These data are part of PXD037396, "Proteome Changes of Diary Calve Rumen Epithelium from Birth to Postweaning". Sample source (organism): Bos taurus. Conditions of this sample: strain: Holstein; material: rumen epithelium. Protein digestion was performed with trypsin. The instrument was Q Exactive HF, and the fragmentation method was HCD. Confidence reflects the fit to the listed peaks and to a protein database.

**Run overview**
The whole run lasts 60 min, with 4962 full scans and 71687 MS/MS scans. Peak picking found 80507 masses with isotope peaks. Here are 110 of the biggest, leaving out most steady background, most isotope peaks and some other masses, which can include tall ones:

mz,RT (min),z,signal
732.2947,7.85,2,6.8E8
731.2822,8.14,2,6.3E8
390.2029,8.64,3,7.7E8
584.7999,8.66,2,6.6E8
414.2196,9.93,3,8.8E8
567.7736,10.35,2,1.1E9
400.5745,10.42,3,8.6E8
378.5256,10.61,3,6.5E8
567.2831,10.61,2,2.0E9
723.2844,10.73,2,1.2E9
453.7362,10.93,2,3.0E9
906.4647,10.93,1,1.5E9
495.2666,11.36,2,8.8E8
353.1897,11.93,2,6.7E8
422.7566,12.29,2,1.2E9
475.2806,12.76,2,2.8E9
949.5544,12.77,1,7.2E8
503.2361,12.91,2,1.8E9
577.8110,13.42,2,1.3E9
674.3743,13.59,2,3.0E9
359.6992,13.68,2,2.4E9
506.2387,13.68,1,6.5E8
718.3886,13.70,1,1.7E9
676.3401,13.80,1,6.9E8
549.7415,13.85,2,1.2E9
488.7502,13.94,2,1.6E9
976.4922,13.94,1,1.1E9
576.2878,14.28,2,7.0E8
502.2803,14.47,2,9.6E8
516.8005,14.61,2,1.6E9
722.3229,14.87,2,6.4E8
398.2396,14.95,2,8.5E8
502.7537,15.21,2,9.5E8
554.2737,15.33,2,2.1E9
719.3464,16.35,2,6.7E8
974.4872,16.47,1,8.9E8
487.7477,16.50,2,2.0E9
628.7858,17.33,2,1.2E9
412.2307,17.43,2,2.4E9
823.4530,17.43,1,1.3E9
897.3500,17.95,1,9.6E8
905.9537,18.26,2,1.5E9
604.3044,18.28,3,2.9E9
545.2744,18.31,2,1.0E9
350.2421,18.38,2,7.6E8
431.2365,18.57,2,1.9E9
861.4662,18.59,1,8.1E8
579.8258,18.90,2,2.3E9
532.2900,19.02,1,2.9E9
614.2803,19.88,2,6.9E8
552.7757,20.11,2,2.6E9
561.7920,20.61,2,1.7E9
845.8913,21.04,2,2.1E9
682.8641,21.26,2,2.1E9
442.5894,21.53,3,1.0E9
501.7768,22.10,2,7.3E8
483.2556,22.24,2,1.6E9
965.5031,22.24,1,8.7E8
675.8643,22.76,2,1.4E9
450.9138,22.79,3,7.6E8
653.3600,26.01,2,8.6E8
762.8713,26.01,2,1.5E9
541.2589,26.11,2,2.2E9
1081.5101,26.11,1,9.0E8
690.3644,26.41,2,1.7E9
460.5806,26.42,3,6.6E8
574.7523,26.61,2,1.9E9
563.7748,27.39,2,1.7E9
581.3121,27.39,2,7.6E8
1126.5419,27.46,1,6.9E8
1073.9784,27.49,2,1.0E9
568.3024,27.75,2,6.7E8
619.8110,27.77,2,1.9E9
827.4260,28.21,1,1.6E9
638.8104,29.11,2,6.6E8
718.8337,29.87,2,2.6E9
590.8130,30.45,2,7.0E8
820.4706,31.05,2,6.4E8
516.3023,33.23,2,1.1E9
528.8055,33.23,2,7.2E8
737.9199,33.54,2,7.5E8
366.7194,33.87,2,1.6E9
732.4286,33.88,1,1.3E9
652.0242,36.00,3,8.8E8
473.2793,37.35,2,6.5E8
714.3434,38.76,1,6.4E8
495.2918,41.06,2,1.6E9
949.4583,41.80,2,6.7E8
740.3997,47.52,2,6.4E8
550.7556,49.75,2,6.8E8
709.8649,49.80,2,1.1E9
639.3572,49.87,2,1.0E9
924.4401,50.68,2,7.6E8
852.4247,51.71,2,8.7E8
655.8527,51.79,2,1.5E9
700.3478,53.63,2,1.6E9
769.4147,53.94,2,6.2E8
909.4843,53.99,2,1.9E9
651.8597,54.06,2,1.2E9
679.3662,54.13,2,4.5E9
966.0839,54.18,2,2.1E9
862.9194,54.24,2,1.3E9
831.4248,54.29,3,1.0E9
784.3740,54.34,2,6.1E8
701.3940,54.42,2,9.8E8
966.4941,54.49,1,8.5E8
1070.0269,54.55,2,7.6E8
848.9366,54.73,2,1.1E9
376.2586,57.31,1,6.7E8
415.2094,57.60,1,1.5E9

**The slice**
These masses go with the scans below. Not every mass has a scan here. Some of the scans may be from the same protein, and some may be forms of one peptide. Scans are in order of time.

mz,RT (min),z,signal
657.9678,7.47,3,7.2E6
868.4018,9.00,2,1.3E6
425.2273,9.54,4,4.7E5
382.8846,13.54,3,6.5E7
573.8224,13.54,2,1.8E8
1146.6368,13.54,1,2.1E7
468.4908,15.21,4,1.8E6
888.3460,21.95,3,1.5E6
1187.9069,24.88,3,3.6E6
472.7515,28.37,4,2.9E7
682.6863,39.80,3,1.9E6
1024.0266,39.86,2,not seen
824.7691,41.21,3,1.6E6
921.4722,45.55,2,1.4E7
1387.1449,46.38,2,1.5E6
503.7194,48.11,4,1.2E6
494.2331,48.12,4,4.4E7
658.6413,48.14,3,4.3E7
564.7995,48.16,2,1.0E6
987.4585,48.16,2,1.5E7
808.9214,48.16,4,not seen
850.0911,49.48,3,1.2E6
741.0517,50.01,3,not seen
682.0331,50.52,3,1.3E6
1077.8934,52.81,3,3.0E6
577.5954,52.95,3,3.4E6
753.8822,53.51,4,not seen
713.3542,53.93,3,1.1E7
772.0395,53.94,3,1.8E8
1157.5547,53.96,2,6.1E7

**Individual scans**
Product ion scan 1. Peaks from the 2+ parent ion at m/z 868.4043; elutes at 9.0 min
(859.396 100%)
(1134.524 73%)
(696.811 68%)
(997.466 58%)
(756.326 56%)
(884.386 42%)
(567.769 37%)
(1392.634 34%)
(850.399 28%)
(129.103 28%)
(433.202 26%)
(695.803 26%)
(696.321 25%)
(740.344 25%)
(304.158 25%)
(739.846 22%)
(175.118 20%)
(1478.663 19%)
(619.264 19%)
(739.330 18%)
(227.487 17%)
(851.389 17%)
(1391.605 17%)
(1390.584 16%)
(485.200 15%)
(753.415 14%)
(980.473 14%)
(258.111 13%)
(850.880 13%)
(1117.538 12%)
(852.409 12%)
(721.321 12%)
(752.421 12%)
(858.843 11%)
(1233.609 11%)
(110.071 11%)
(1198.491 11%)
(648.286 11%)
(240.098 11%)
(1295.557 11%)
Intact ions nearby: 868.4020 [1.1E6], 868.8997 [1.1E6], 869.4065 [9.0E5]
Assignment: EQSGTVHLQHADEER
How sure: 0.99
Protein: Nuclear pore glycoprotein p62 (NUP62, A0A3Q1M9H9)
Peak labels:
- immonium H, 110.071
- y1, 175.118
- b2-18, 240.098
- b2, 258.111
- y2, 304.158
- y3, 433.202
- b5-18, 485.200
- y9^2+, 567.769
- y5, 619.264
- b7-18, 721.321
- b7, 739.330
- y13^2+, 739.846
- y13^2+ 13C, 740.344
- y6, 756.326
- b8, 852.409
- precursor-18^2+, 859.396
- y7, 884.386
- b9, 980.473
- y8, 997.466
- b10, 1117.538
- y9, 1134.524
- y10, 1233.609

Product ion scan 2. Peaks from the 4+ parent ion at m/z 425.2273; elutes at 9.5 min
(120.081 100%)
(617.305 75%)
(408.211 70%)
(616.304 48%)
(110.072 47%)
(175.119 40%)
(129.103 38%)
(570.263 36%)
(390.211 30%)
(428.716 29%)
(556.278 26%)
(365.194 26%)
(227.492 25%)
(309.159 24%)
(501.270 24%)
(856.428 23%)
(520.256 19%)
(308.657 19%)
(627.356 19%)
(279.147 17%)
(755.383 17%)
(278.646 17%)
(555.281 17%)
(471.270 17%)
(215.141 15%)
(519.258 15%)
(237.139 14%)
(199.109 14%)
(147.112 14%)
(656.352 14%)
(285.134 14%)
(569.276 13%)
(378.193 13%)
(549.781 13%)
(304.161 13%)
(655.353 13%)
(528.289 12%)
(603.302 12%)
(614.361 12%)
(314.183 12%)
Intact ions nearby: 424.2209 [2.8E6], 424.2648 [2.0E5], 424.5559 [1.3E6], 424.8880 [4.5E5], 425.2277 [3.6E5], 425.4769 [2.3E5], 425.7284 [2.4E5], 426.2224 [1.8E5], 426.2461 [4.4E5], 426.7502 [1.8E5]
Assignment: TKDGVVEITGKHEER
How sure: 0.99
Protein: Heat shock protein beta-1 (HSPB1, Q3T149)
Peak labels:
- immonium H, 110.072
- y1, 175.119
- y2, 304.161
- b7^2+, 365.194
- y6^2+, 378.193
- y7^2+, 428.716
- b5, 501.270
- y9^2+, 549.781
- y4, 570.263
- y6, 755.383
- y7, 856.428
Probable co-eluting peptide: RNHFVPEAGSR, 3+, precursor 423.89. Ions: y4 390.211, b3 408.211, b4 555.281, y6 616.304

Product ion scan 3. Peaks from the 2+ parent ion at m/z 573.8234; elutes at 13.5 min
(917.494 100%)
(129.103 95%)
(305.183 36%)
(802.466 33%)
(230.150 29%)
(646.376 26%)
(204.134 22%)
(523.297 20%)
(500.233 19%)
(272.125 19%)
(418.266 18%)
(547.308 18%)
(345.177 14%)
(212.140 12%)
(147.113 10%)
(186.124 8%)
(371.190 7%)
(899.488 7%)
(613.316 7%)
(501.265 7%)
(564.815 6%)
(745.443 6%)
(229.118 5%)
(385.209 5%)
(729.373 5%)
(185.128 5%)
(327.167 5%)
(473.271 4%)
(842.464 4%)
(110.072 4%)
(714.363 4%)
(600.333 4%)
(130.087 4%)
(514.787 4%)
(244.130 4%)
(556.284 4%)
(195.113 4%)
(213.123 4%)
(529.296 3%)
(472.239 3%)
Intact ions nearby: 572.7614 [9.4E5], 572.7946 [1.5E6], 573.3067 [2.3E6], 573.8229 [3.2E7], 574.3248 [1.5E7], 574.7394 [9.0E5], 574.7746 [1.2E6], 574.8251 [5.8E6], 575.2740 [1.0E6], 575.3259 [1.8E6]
Relative to scan 2, the neutral mass is about 551.25 Da lighter. Shared peaks include that scan's b5. Shifted by that mass: that scan's y6 to 204.134 (y2 here), y7 to 305.183 (y3 here).
Assignment: TKDGVVEITGK
How sure: 0.99
Protein: Heat shock protein beta-1 (HSPB1, Q3T149)
Peak labels:
- y1-18, 129.103
- y1-17, 130.087
- y1, 147.113
- y2-18, 186.124
- y2, 204.134
- b2-18, 212.140
- b2-17, 213.123
- internal VE, 229.118
- b2, 230.150
- internal KD, 244.130
- internal DGV, 272.125
- y3, 305.183
- b3-18, 327.167
- b3, 345.177
- internal DGVV, 371.190
- internal GVVE, 385.209
- y4, 418.266
- a5, 473.271
- b5, 501.265
- y10-17^2+, 514.787
- y10^2+, 523.297
- y5-18, 529.296
- y5, 547.308
- precursor-18^2+, 564.815
- b6, 600.333
- y6, 646.376
- b7, 729.373
- y7, 745.443
- y8, 802.466
- b8, 842.464
- y9-18, 899.488
- y9, 917.494

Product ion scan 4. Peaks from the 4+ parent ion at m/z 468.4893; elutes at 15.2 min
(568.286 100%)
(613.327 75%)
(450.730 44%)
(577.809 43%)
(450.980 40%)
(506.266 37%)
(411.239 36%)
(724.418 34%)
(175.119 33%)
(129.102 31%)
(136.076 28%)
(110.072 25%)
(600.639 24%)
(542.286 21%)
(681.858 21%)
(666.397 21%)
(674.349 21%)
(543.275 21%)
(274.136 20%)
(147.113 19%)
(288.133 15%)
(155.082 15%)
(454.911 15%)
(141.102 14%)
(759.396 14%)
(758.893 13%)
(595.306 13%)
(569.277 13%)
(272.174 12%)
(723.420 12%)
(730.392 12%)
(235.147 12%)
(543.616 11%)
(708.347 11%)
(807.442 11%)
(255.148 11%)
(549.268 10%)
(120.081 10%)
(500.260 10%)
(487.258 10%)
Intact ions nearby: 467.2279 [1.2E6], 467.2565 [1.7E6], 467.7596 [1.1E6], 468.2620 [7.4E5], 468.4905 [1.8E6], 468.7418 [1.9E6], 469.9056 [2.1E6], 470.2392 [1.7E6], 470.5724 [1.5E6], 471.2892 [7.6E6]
Assignment: APGEGPHAAC[+57.0215]TRPPSIPR
How sure: 0.99
Protein: Ephrin type-A receptor 1 (EPHA1, A0A3Q1MJW2)
Peak labels:
- immonium H, 110.072
- a2, 141.102
- internal PG, 155.082
- y1, 175.119
- y2-17, 255.148
- y2, 272.174
- y17^4+, 450.730
- y17^4+ 13C, 450.980
- y12^3+, 454.911
- y13^3+, 487.258
- y14^3+, 506.266
- y9^2+, 542.286
- y16^3+, 568.286
- y10^2+, 577.809
- y17^3+, 600.639
- y11^2+, 613.327
- y6, 666.397
- y12^2+, 681.858
- y13^2+, 730.392
- y14^2+, 758.893
- y14^2+ 13C, 759.396

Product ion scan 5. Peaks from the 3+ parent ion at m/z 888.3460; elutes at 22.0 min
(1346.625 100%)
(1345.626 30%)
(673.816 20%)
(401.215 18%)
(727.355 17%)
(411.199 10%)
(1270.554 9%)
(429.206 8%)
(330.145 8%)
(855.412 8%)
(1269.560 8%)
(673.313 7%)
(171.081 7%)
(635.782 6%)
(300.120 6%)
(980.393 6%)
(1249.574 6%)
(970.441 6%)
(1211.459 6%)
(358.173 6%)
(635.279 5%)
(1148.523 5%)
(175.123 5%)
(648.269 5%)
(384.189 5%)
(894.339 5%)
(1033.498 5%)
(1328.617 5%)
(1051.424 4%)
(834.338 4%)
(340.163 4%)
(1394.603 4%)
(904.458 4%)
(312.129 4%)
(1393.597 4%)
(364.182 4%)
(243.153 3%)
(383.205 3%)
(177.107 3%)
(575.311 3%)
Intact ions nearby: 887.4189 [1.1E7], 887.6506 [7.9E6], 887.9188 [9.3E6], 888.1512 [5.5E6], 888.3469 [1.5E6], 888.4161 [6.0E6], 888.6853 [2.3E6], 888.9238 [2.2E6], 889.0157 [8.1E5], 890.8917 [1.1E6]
Assignment: C[+57.0215]PQ[-17.0265]HSTAEAEGATEC[+57.0215]AC[+57.0215]ESEHYR
How sure: 0.35
Protein: Ephrin type-A receptor 1 (EPHA1, A0A3Q1MJW2), if the peptide is right
Peak labels:
- y5-18, 673.313
- b8, 894.339
- y7, 980.393
- y8, 1051.424
- y9, 1211.459

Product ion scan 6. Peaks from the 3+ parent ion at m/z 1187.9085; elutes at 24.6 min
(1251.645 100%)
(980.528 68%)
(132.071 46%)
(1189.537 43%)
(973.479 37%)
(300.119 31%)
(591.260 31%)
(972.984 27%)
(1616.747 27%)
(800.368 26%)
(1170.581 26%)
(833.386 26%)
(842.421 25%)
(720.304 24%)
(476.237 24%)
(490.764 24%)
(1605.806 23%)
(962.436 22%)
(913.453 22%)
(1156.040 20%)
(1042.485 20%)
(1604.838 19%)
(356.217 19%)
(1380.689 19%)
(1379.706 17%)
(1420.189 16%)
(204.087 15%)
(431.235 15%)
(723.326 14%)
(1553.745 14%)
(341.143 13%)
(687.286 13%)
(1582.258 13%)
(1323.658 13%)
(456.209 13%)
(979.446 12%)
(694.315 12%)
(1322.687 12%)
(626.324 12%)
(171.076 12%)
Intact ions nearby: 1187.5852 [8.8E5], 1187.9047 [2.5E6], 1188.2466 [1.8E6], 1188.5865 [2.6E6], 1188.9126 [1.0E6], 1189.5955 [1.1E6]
Assignment: no peptide assigned

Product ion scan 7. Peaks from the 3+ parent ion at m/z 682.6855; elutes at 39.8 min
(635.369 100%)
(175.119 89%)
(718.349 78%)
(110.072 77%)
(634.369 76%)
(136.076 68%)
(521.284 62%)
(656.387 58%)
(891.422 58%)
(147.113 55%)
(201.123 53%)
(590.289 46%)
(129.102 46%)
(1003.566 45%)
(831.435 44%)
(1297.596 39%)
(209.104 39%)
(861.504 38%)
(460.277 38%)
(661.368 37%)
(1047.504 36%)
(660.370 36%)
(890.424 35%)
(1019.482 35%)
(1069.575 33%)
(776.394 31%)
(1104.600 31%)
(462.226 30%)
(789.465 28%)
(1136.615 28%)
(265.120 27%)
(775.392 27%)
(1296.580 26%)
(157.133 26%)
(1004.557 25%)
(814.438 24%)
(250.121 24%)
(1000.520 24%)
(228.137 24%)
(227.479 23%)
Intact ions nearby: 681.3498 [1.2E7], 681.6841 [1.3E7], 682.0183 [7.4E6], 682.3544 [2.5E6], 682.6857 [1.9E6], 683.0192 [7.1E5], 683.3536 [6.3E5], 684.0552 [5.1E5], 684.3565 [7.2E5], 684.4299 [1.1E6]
Assignment: ALSRQLSSGVSEIQQTADR
How sure: 0.90
Protein: Heat shock protein beta-1 (HSPB1, Q3T149)
Peak labels:
- a2, 157.133
- y1, 175.119
- y4, 462.226
- y5, 590.289
- y6, 718.349
- y7, 831.435
- y9, 1047.504
- b11-17, 1069.575

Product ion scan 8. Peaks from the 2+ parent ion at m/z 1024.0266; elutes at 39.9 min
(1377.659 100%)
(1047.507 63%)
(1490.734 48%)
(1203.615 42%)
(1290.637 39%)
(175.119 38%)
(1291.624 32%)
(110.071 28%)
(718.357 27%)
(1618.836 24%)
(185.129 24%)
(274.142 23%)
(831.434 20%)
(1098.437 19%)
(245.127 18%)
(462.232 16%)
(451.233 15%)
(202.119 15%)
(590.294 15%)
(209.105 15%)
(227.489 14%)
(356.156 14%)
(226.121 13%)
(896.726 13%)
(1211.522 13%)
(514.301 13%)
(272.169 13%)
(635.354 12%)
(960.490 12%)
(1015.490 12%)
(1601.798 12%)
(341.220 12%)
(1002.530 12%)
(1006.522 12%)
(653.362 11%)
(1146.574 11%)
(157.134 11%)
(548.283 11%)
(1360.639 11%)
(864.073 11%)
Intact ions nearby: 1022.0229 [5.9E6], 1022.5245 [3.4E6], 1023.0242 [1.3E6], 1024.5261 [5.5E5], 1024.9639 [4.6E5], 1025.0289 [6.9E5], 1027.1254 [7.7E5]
Compared with scan 7, the neutral mass is about 1.00 Da heavier. The peaks in common include that scan's y1, y4, y5, y6, y7 and y9.
Assignment: ALSR[+0.9840]QLSSGVSEIQQTADR
How sure: 0.90
Protein: Heat shock protein beta-1 (HSPB1, Q3T149)
Peak labels:
- a2, 157.134
- y1, 175.119
- b2, 185.129
- internal SR[+0.9840], 245.127
- b9^2+, 451.233
- y4, 462.232
- y5, 590.294
- b6-17, 653.362
- y6, 718.357
- y7, 831.434
- y8, 960.490
- y9, 1047.507
- y10, 1146.574
- y11, 1203.615
- y12, 1290.637
- y13-17, 1360.639
- y13, 1377.659
- y14, 1490.734
- y15-17, 1601.798

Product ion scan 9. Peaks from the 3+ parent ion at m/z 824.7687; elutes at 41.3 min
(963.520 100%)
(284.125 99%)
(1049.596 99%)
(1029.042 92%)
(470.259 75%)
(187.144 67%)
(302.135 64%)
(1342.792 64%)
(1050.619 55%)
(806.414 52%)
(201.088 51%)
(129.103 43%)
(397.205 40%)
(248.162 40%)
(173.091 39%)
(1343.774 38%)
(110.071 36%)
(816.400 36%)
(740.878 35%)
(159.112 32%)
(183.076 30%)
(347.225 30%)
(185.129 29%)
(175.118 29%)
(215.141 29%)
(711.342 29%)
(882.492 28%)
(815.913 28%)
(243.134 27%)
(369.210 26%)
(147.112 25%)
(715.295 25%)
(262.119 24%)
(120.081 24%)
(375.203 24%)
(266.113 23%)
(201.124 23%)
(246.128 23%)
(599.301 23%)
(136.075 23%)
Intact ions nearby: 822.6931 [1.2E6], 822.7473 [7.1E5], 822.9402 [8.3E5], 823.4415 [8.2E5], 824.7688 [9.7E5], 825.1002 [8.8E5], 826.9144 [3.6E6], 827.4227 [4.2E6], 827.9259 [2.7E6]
Assignment: EATIMGQFNHPHILHLEGVVTK picked at isotope +1
How sure: 0.90
Protein: Ephrin type-A receptor 1 (EPHA1, A0A3Q1MJW2)
Peak labels:
- immonium H, 110.071
- immonium F, 120.081
- y1-18, 129.103
- y1, 147.112
- a2, 173.091
- b2-18, 183.076
- b2, 201.088
- internal VT, 201.124
- y4-17^2+, 215.141
- internal LE, 243.134
- y2, 248.162
- internal FN, 262.119
- b3-18, 284.125
- b3, 302.135
- y3, 347.225
- b4-18, 397.205
- y8, 882.492
- y17^2+, 963.520
- y18^2+, 1029.042
- y12, 1342.792

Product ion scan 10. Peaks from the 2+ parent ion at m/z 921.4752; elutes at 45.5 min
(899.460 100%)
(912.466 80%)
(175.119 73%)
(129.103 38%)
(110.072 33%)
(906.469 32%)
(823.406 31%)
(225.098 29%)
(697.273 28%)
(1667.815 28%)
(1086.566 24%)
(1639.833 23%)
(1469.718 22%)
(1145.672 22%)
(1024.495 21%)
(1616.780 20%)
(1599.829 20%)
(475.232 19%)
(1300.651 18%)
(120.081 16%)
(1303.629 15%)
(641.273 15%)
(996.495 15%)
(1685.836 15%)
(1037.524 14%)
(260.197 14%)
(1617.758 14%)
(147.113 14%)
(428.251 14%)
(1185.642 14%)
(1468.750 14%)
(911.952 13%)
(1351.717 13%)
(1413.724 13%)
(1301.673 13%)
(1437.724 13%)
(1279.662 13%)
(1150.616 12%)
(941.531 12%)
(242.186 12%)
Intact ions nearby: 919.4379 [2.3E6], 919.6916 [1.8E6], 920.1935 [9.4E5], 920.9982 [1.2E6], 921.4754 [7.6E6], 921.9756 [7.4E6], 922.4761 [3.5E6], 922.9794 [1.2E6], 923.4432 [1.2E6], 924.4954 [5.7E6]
Assignment: MIREYRQM[+15.9949]VETELK
How sure: 0.35
Peak labels:
- y1-18, 129.103
- y1, 147.113
- y2-18, 242.186
- y2, 260.197
- precursor-18^2+, 912.466

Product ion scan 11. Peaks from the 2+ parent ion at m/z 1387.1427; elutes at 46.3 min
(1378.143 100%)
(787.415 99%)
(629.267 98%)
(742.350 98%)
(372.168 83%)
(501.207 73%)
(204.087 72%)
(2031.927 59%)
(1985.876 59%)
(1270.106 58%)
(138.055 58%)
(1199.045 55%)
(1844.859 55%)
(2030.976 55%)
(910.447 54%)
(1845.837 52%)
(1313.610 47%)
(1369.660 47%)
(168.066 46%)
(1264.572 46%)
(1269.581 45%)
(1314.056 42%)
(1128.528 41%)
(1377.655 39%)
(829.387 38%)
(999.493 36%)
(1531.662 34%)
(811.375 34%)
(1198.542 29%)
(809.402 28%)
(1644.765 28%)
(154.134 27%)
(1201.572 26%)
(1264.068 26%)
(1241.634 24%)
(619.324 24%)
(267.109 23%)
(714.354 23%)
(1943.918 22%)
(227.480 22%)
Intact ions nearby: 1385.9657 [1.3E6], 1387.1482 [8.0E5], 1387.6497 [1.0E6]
Assignment: AYHEQLSVAEITSSC[+57.0215]FEPNSQM[+15.9949]VK picked at isotope +2
How sure: 0.45
Not ruled out: AYHEQLSVAEITSSC[+57.0215]FEPN[+0.9840]SQM[+15.9949]VK picked at isotope +1 0.15; AYHEQLSVAEITSSC[+57.0215]FEPNSQ[+0.9840]M[+15.9949]VK picked at isotope +1 0.15; AYHEQLSVAEITSSC[+57.0215]FEP[+15.9949]NSQMVK picked at isotope +2 0.10
Protein: Tubulin alpha-8 chain (TUBA8, Q2HJB8)
Peak labels for the first candidate:
- b3, 372.168
- b4, 501.207
- b5, 629.267
- a6, 714.354
- b6, 742.350
- b7-18, 811.375
- b7, 829.387
- b8-18, 910.447
- b9, 999.493
- b10, 1128.528
- b11, 1241.634
- b18-18, 2031.927

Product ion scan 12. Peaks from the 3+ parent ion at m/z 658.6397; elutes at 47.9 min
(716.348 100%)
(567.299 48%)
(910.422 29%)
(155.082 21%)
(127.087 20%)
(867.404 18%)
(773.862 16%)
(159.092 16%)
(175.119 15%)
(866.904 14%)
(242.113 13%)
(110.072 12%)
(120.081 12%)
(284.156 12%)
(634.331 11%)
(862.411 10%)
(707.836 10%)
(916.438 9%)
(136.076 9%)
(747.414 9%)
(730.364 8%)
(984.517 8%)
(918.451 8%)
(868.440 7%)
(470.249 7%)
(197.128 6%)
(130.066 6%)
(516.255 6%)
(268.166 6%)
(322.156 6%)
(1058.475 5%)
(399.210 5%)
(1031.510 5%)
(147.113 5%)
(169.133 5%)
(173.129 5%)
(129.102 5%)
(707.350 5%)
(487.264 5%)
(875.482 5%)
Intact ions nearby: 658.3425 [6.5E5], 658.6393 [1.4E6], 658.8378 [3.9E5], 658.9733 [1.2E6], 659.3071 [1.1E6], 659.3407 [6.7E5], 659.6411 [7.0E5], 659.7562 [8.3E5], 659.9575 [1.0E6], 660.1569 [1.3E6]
Assignment: GPSWDPFRDWYPAHSR
How sure: 0.99
Protein: Heat shock protein beta-1 (HSPB1, Q3T149)
Peak labels:
- immonium H, 110.072
- immonium F, 120.081
- a2, 127.087
- immonium Y, 136.076
- b2, 155.082
- immonium W, 159.092
- y1, 175.119
- b3, 242.113
- y5^2+, 284.156
- y3, 399.210
- y4, 470.249
- internal DPFR, 516.255
- y5, 567.299
- y11-18^2+, 707.350
- y11-17^2+, 707.836
- y11^2+, 716.348
- y6, 730.364
- y12^2+, 773.862
- y13^2+, 866.904
- y13^2+ 13C, 867.404
- y14^2+, 910.422
- y7, 916.438
- b9, 1058.475

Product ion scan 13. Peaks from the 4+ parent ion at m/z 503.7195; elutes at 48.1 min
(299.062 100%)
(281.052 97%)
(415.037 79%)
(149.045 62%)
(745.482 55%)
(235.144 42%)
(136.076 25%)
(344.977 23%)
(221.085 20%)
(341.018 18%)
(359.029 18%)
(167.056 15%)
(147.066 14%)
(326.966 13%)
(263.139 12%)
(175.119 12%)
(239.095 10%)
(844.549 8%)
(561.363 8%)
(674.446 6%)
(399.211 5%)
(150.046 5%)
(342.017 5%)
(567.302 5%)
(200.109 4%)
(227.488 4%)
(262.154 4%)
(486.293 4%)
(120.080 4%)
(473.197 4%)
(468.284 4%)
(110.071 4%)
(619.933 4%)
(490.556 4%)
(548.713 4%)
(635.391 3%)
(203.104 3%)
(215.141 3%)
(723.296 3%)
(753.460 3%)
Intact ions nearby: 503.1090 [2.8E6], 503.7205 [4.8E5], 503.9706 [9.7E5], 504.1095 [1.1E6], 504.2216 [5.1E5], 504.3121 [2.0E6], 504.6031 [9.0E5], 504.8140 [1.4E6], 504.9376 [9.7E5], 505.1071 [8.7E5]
Assignment: GPSWDPFRDWYPAHSR, carrying a calcium ion in place of two protons (+37.947 Da) at an undetermined site
How sure: 0.40
Protein: Heat shock protein beta-1 (HSPB1, Q3T149), if the peptide is right
Peak labels:
- immonium H, 110.071
- immonium F, 120.080
- immonium Y, 136.076
- y1, 175.119
- y3^2+, 200.109
- y2, 262.154
- y3, 399.211
- b9^2+, 548.713
- y5, 567.302
- y14^3+, 619.933

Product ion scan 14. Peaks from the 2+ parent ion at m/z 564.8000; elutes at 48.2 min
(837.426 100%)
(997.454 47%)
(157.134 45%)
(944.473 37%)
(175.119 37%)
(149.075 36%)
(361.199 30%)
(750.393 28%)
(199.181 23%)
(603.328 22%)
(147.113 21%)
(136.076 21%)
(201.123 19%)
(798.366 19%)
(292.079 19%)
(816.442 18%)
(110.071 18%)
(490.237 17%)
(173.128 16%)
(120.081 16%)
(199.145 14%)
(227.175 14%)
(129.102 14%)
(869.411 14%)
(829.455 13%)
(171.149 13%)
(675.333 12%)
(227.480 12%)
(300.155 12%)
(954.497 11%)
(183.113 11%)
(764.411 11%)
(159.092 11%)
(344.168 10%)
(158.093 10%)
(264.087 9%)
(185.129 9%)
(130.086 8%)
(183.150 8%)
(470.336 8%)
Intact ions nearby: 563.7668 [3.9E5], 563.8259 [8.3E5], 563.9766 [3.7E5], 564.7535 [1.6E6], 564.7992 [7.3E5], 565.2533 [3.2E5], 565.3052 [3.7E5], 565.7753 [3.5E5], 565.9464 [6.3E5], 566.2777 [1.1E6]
Assignment: AIDLFTDAIK plus a sodium ion in place of a proton (+21.982 Da), site not determined
How sure: 0.90
Protein: Heat shock 70kD protein binding protein (ST13, A7E3S8)
Peak labels:
- immonium F, 120.081
- y1-18, 129.102
- y1-17, 130.086
- y1, 147.113
- a2, 157.134
- b2, 185.129
- b3, 300.155
- b7, 798.366
- y7, 829.455
- b8, 869.411
- y8, 944.473

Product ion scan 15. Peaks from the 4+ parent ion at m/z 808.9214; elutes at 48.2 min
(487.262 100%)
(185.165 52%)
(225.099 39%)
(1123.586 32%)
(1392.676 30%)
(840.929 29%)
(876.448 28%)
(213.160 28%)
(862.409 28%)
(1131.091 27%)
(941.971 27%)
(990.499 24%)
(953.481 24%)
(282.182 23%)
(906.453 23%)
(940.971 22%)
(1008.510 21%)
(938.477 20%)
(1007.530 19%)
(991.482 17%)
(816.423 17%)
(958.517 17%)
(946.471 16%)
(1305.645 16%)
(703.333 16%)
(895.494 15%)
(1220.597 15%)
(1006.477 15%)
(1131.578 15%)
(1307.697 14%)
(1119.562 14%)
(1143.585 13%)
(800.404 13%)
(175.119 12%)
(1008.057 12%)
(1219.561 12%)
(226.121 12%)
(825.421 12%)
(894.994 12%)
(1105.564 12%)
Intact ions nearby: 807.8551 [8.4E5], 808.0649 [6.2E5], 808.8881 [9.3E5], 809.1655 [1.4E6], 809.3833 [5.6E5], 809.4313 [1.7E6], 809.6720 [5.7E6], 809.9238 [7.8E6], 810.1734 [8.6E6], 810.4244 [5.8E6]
Assignment: FPNTLPGPGGLAEVAGTC[+57.0215]LPHAHISPGPSGAPR
How sure: 0.60
Protein: Ephrin type-A receptor 1 (EPHA1, A0A3Q1MJW2), if the peptide is right
Peak labels:
- y1, 175.119
- y5, 487.262
- y9, 825.421
- y18^2+, 906.453
- b10, 938.477
- y19^2+, 941.971
- b12-17, 1105.564

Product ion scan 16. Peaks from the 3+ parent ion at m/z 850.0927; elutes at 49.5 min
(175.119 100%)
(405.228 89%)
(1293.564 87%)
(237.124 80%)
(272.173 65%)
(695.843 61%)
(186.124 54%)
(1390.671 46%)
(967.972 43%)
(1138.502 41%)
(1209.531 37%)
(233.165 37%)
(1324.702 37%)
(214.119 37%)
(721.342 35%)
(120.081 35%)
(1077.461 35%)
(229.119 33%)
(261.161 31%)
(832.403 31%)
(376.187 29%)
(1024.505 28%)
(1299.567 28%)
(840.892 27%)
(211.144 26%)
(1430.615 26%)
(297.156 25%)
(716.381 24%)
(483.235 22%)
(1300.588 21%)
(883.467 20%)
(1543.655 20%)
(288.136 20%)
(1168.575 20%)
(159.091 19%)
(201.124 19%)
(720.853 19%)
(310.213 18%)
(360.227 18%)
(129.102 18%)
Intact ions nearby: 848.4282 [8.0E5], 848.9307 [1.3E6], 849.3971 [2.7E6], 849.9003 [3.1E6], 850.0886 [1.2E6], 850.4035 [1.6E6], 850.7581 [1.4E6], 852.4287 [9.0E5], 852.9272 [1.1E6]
Assignment: NVTWISALSADPC[+57.0215]HLAQHC[+57.0215]LVR
How sure: 0.90
Protein: F-box protein 22 (FBXO22, A5PJX0)
Peak labels:
- immonium W, 159.091
- y1, 175.119
- a2, 186.124
- b2, 214.119
- b3-18, 297.156
- b4-18, 483.235
- y11^2+, 695.843
- y14^2+, 832.403
- y7, 883.467
- y17^2+, 967.972
- y18^2+, 1024.505
- y11, 1390.671

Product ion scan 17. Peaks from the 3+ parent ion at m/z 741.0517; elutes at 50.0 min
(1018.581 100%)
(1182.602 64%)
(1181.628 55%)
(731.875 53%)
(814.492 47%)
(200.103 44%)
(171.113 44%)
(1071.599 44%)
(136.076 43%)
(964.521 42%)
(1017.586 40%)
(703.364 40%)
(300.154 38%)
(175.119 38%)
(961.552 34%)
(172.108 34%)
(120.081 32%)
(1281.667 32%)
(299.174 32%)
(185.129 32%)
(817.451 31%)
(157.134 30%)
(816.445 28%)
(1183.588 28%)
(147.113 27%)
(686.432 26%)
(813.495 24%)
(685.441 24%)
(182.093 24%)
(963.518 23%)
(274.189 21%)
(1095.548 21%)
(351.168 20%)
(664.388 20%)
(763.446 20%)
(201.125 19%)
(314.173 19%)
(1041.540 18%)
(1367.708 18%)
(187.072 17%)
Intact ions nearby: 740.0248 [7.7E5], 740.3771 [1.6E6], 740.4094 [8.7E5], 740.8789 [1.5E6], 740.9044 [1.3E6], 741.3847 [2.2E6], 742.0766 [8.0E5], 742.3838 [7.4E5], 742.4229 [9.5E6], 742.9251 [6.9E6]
Assignment: GTHGVIVVYDVTSAESFVNVK
How sure: 0.90
Protein: Ras-related protein Rab-35 (RAB35, A5D7E0)
Peak labels:
- immonium F, 120.081
- immonium Y, 136.076
- y1, 147.113
- b8, 763.446
- y18^2+, 963.518
- b10, 1041.540
Probable co-eluting peptide: LGEYGFQNALIVR, 2+, precursor 740.40. Ions: b2 171.113, y1 175.119, y2 274.189, b3 300.154, y6 685.441, y7 813.495, y9 1017.586

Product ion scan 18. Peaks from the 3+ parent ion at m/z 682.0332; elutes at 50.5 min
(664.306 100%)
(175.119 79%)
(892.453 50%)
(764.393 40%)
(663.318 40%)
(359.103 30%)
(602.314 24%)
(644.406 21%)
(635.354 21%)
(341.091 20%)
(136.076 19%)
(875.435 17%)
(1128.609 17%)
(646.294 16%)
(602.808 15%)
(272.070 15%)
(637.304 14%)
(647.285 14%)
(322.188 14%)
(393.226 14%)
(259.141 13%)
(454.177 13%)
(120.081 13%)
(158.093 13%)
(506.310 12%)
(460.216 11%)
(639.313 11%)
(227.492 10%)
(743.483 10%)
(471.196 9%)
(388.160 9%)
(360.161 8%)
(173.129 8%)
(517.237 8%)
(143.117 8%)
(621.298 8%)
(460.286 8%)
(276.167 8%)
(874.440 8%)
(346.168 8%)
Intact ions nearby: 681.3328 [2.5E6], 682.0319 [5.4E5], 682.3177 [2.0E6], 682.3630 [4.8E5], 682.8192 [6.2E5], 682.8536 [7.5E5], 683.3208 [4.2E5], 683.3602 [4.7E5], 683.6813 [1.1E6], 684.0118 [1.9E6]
Assignment: GLYLAFHNPGAC[+57.0215]VALVSVR
How sure: 0.90
Protein: Ephrin type-A receptor 1 (EPHA1, A0A3Q1MJW2)
Peak labels:
- immonium F, 120.081
- immonium Y, 136.076
- a2, 143.117
- y1-17, 158.093
- y1, 175.119
- y4, 460.286
- y6, 644.406
- y7, 743.483
- y11, 1128.609

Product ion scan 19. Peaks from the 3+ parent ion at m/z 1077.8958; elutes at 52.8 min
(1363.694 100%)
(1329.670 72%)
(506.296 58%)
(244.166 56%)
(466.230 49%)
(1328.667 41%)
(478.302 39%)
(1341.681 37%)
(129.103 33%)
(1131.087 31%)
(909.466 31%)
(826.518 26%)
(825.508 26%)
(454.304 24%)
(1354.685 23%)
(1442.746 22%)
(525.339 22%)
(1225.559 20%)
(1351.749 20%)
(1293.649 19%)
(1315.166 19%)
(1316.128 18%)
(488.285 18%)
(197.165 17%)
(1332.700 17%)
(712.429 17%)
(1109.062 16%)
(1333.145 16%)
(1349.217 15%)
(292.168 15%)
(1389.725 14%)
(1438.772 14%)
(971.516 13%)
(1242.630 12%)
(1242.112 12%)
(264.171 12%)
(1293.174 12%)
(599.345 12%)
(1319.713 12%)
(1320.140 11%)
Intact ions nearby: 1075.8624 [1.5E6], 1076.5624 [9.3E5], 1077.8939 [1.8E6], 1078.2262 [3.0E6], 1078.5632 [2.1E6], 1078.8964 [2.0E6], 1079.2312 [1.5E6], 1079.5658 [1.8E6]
Assignment: unassigned

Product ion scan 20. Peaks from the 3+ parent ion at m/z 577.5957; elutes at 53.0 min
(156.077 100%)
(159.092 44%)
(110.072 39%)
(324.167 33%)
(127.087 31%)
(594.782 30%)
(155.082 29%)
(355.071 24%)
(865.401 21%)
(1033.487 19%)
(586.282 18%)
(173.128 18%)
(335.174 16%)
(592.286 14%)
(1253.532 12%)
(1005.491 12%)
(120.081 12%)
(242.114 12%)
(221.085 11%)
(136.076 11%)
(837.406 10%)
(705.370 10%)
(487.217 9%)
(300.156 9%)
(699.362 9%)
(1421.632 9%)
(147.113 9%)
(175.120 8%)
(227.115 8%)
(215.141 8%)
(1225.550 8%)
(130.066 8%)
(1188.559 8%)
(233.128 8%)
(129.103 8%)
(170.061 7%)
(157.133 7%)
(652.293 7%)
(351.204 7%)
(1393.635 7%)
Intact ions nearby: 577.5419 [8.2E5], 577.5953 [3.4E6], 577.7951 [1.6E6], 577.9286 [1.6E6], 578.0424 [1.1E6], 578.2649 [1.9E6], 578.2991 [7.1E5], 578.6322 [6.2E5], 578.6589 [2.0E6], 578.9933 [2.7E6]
Against scan 12, this peptide measures about 243.13 Da lighter. The peaks in common include that scan's b2 and b3. Shifted by that mass, divided by the ion's charge: that scan's y3 to 156.077 (y1 here), y4 to 227.115 (y2 here), y5 to 324.167 (y3 here), y11^2+ to 594.782 (y9^2+ here), y12^2+ to 652.293 (y10^2+ here).
Assignment: GPSWDPFRDWYPAH
How sure: 0.99
Protein: Heat shock protein beta-1 (HSPB1, Q3T149)
Peak labels:
- immonium H, 110.072
- immonium F, 120.081
- a2, 127.087
- immonium Y, 136.076
- b2, 155.082
- y1, 156.077
- immonium W, 159.092
- y2, 227.115
- b3, 242.114
- y3, 324.167
- y9^2+, 594.782
- y10^2+, 652.293
- internal PFRDWY, 865.401
- y9, 1188.559

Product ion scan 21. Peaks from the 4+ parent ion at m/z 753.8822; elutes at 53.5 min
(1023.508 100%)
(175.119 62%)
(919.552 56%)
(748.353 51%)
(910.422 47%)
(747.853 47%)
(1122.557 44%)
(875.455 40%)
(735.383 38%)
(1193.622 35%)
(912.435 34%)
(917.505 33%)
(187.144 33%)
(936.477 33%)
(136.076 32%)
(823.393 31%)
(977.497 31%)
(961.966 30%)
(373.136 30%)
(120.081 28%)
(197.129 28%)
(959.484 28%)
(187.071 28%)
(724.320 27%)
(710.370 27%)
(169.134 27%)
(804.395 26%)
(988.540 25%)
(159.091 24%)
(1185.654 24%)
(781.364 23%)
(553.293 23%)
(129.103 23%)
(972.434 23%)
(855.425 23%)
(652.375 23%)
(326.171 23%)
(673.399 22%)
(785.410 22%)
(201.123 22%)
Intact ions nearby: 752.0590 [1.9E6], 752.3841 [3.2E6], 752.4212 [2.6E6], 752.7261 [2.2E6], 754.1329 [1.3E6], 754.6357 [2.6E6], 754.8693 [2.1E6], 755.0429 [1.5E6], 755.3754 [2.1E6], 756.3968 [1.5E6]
Assignment: VKEYQVETIVDTLC[+57.0215]TNMLSDKEQLR
How sure: 0.90
Protein: Cullin-associated NEDD8-dissociated protein 1 (CAND1, A7MBJ5)
Peak labels:
- immonium Y, 136.076
- y1, 175.119
- y5, 673.399
- y12^2+, 747.853
- y12^2+ 13C, 748.353
- y13^2+, 804.395
- b21^3+, 823.393
- y7, 875.455
- y15^2+, 912.435
- b8-18, 959.484
- y16^2+, 961.966
- b8, 977.497
- y8, 988.540

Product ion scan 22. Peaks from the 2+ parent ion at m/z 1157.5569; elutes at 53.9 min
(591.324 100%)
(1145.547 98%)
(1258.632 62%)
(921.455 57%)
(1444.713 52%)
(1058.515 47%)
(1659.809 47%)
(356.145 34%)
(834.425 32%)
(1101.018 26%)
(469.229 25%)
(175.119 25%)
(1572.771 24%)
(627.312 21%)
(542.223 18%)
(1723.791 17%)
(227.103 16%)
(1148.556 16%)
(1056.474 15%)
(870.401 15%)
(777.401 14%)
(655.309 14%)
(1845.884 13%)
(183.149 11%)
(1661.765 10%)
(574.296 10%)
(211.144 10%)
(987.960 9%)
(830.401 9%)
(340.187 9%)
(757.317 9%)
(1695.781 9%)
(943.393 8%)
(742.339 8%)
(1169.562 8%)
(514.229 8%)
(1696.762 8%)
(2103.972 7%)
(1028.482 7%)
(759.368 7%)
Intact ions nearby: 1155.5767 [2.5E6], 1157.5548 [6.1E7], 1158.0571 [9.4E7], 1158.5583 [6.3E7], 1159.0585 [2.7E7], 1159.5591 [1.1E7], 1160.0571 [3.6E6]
Assignment: LPEEWSQWLSHSGWPGYVR
How sure: 0.99
Protein: Heat shock protein beta-1 (HSPB1, Q3T149)
Peak labels:
- y1, 175.119
- a2, 183.149
- b2, 211.144
- internal PE, 227.103
- b3, 340.187
- internal PEE, 356.145
- b4, 469.229
- internal PEEW, 542.223
- y5-17, 574.296
- y5, 591.324
- a5, 627.312
- b5, 655.309
- b6, 742.339
- internal PEEWSQ, 757.317
- y6, 777.401
- y14^2+, 830.401
- y7, 834.425
- b7, 870.401
- y8, 921.455
- y16^2+, 987.960
- a8, 1028.482
- b8, 1056.474
- y9, 1058.515
- y18^2+, 1101.018
- y10, 1145.547
- precursor-18^2+, 1148.556
- b9, 1169.562
- y11, 1258.632
- y12, 1444.713
- y13, 1572.771
- y14, 1659.809
- a14, 1695.781
- b14, 1723.791
- y15, 1845.884
- y17, 2103.972

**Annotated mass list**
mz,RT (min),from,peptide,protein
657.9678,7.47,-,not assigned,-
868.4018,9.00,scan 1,EQSGTVHLQHADEER,NUP62
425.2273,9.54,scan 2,TKDGVVEITGKHEER,HSPB1
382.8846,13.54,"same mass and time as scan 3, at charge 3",TKDGVVEITGK,HSPB1
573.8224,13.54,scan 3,TKDGVVEITGK,HSPB1
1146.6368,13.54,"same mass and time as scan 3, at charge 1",TKDGVVEITGK,HSPB1
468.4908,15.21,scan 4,APGEGPHAAC[+57.0215]TRPPSIPR,EPHA1
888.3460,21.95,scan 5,C[+57.0215]PQ[-17.0265]HSTAEAEGATEC[+57.0215]AC[+57.0215]ESEHYR (only a guess),"EPHA1, if the peptide is right"
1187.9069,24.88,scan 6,not assigned,-
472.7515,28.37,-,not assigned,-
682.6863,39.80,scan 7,ALSRQLSSGVSEIQQTADR,HSPB1
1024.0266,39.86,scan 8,ALSR[+0.9840]QLSSGVSEIQQTADR,HSPB1
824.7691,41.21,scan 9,EATIMGQFNHPHILHLEGVVTK picked at isotope +1,EPHA1
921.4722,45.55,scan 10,MIREYRQM[+15.9949]VETELK (only a guess),-
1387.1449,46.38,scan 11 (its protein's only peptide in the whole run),AYHEQLSVAEITSSC[+57.0215]FEPNSQM[+15.9949]VK picked at isotope +2 (modification uncertain),TUBA8 (rests on one peptide)
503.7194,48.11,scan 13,GPSWDPFRDWYPAHSR + a calcium ion in place of two protons (+37.947 Da) (site open) (only a guess),"HSPB1, if the peptide is right"
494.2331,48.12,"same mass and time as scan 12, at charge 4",GPSWDPFRDWYPAHSR,HSPB1
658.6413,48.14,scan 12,GPSWDPFRDWYPAHSR,HSPB1
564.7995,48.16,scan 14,AIDLFTDAIK with a sodium ion in place of a proton (+21.982 Da); the site is not settled,ST13
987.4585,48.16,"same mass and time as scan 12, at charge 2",GPSWDPFRDWYPAHSR,HSPB1
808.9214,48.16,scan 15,FPNTLPGPGGLAEVAGTC[+57.0215]LPHAHISPGPSGAPR (uncertain),"EPHA1, if the peptide is right"
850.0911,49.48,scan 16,NVTWISALSADPC[+57.0215]HLAQHC[+57.0215]LVR,FBXO22
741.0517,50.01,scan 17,GTHGVIVVYDVTSAESFVNVK,RAB35
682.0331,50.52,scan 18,GLYLAFHNPGAC[+57.0215]VALVSVR,EPHA1
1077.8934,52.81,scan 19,not assigned,-
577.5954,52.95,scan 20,GPSWDPFRDWYPAH,HSPB1
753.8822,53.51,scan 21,VKEYQVETIVDTLC[+57.0215]TNMLSDKEQLR,CAND1
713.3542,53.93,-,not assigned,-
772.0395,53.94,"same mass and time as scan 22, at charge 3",LPEEWSQWLSHSGWPGYVR,HSPB1
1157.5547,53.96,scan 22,LPEEWSQWLSHSGWPGYVR,HSPB1

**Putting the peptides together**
- Scans 2, 3, 7, 8, 12, 20 and 22: 6 peptides of Heat shock protein beta-1 (HSPB1, Q3T149). These scans cover residues 13-28, 39-57, 72-90 and 109-123 of its 201 residues. Scan 13 may belong here too.
- Scans 4, 9 and 18: 3 peptides of Ephrin type-A receptor 1 (EPHA1, A0A3Q1MJW2). These scans cover residues 182-200, 323-340 and 712-733 of its 1015 residues. Scans 5 and 15 may belong here too.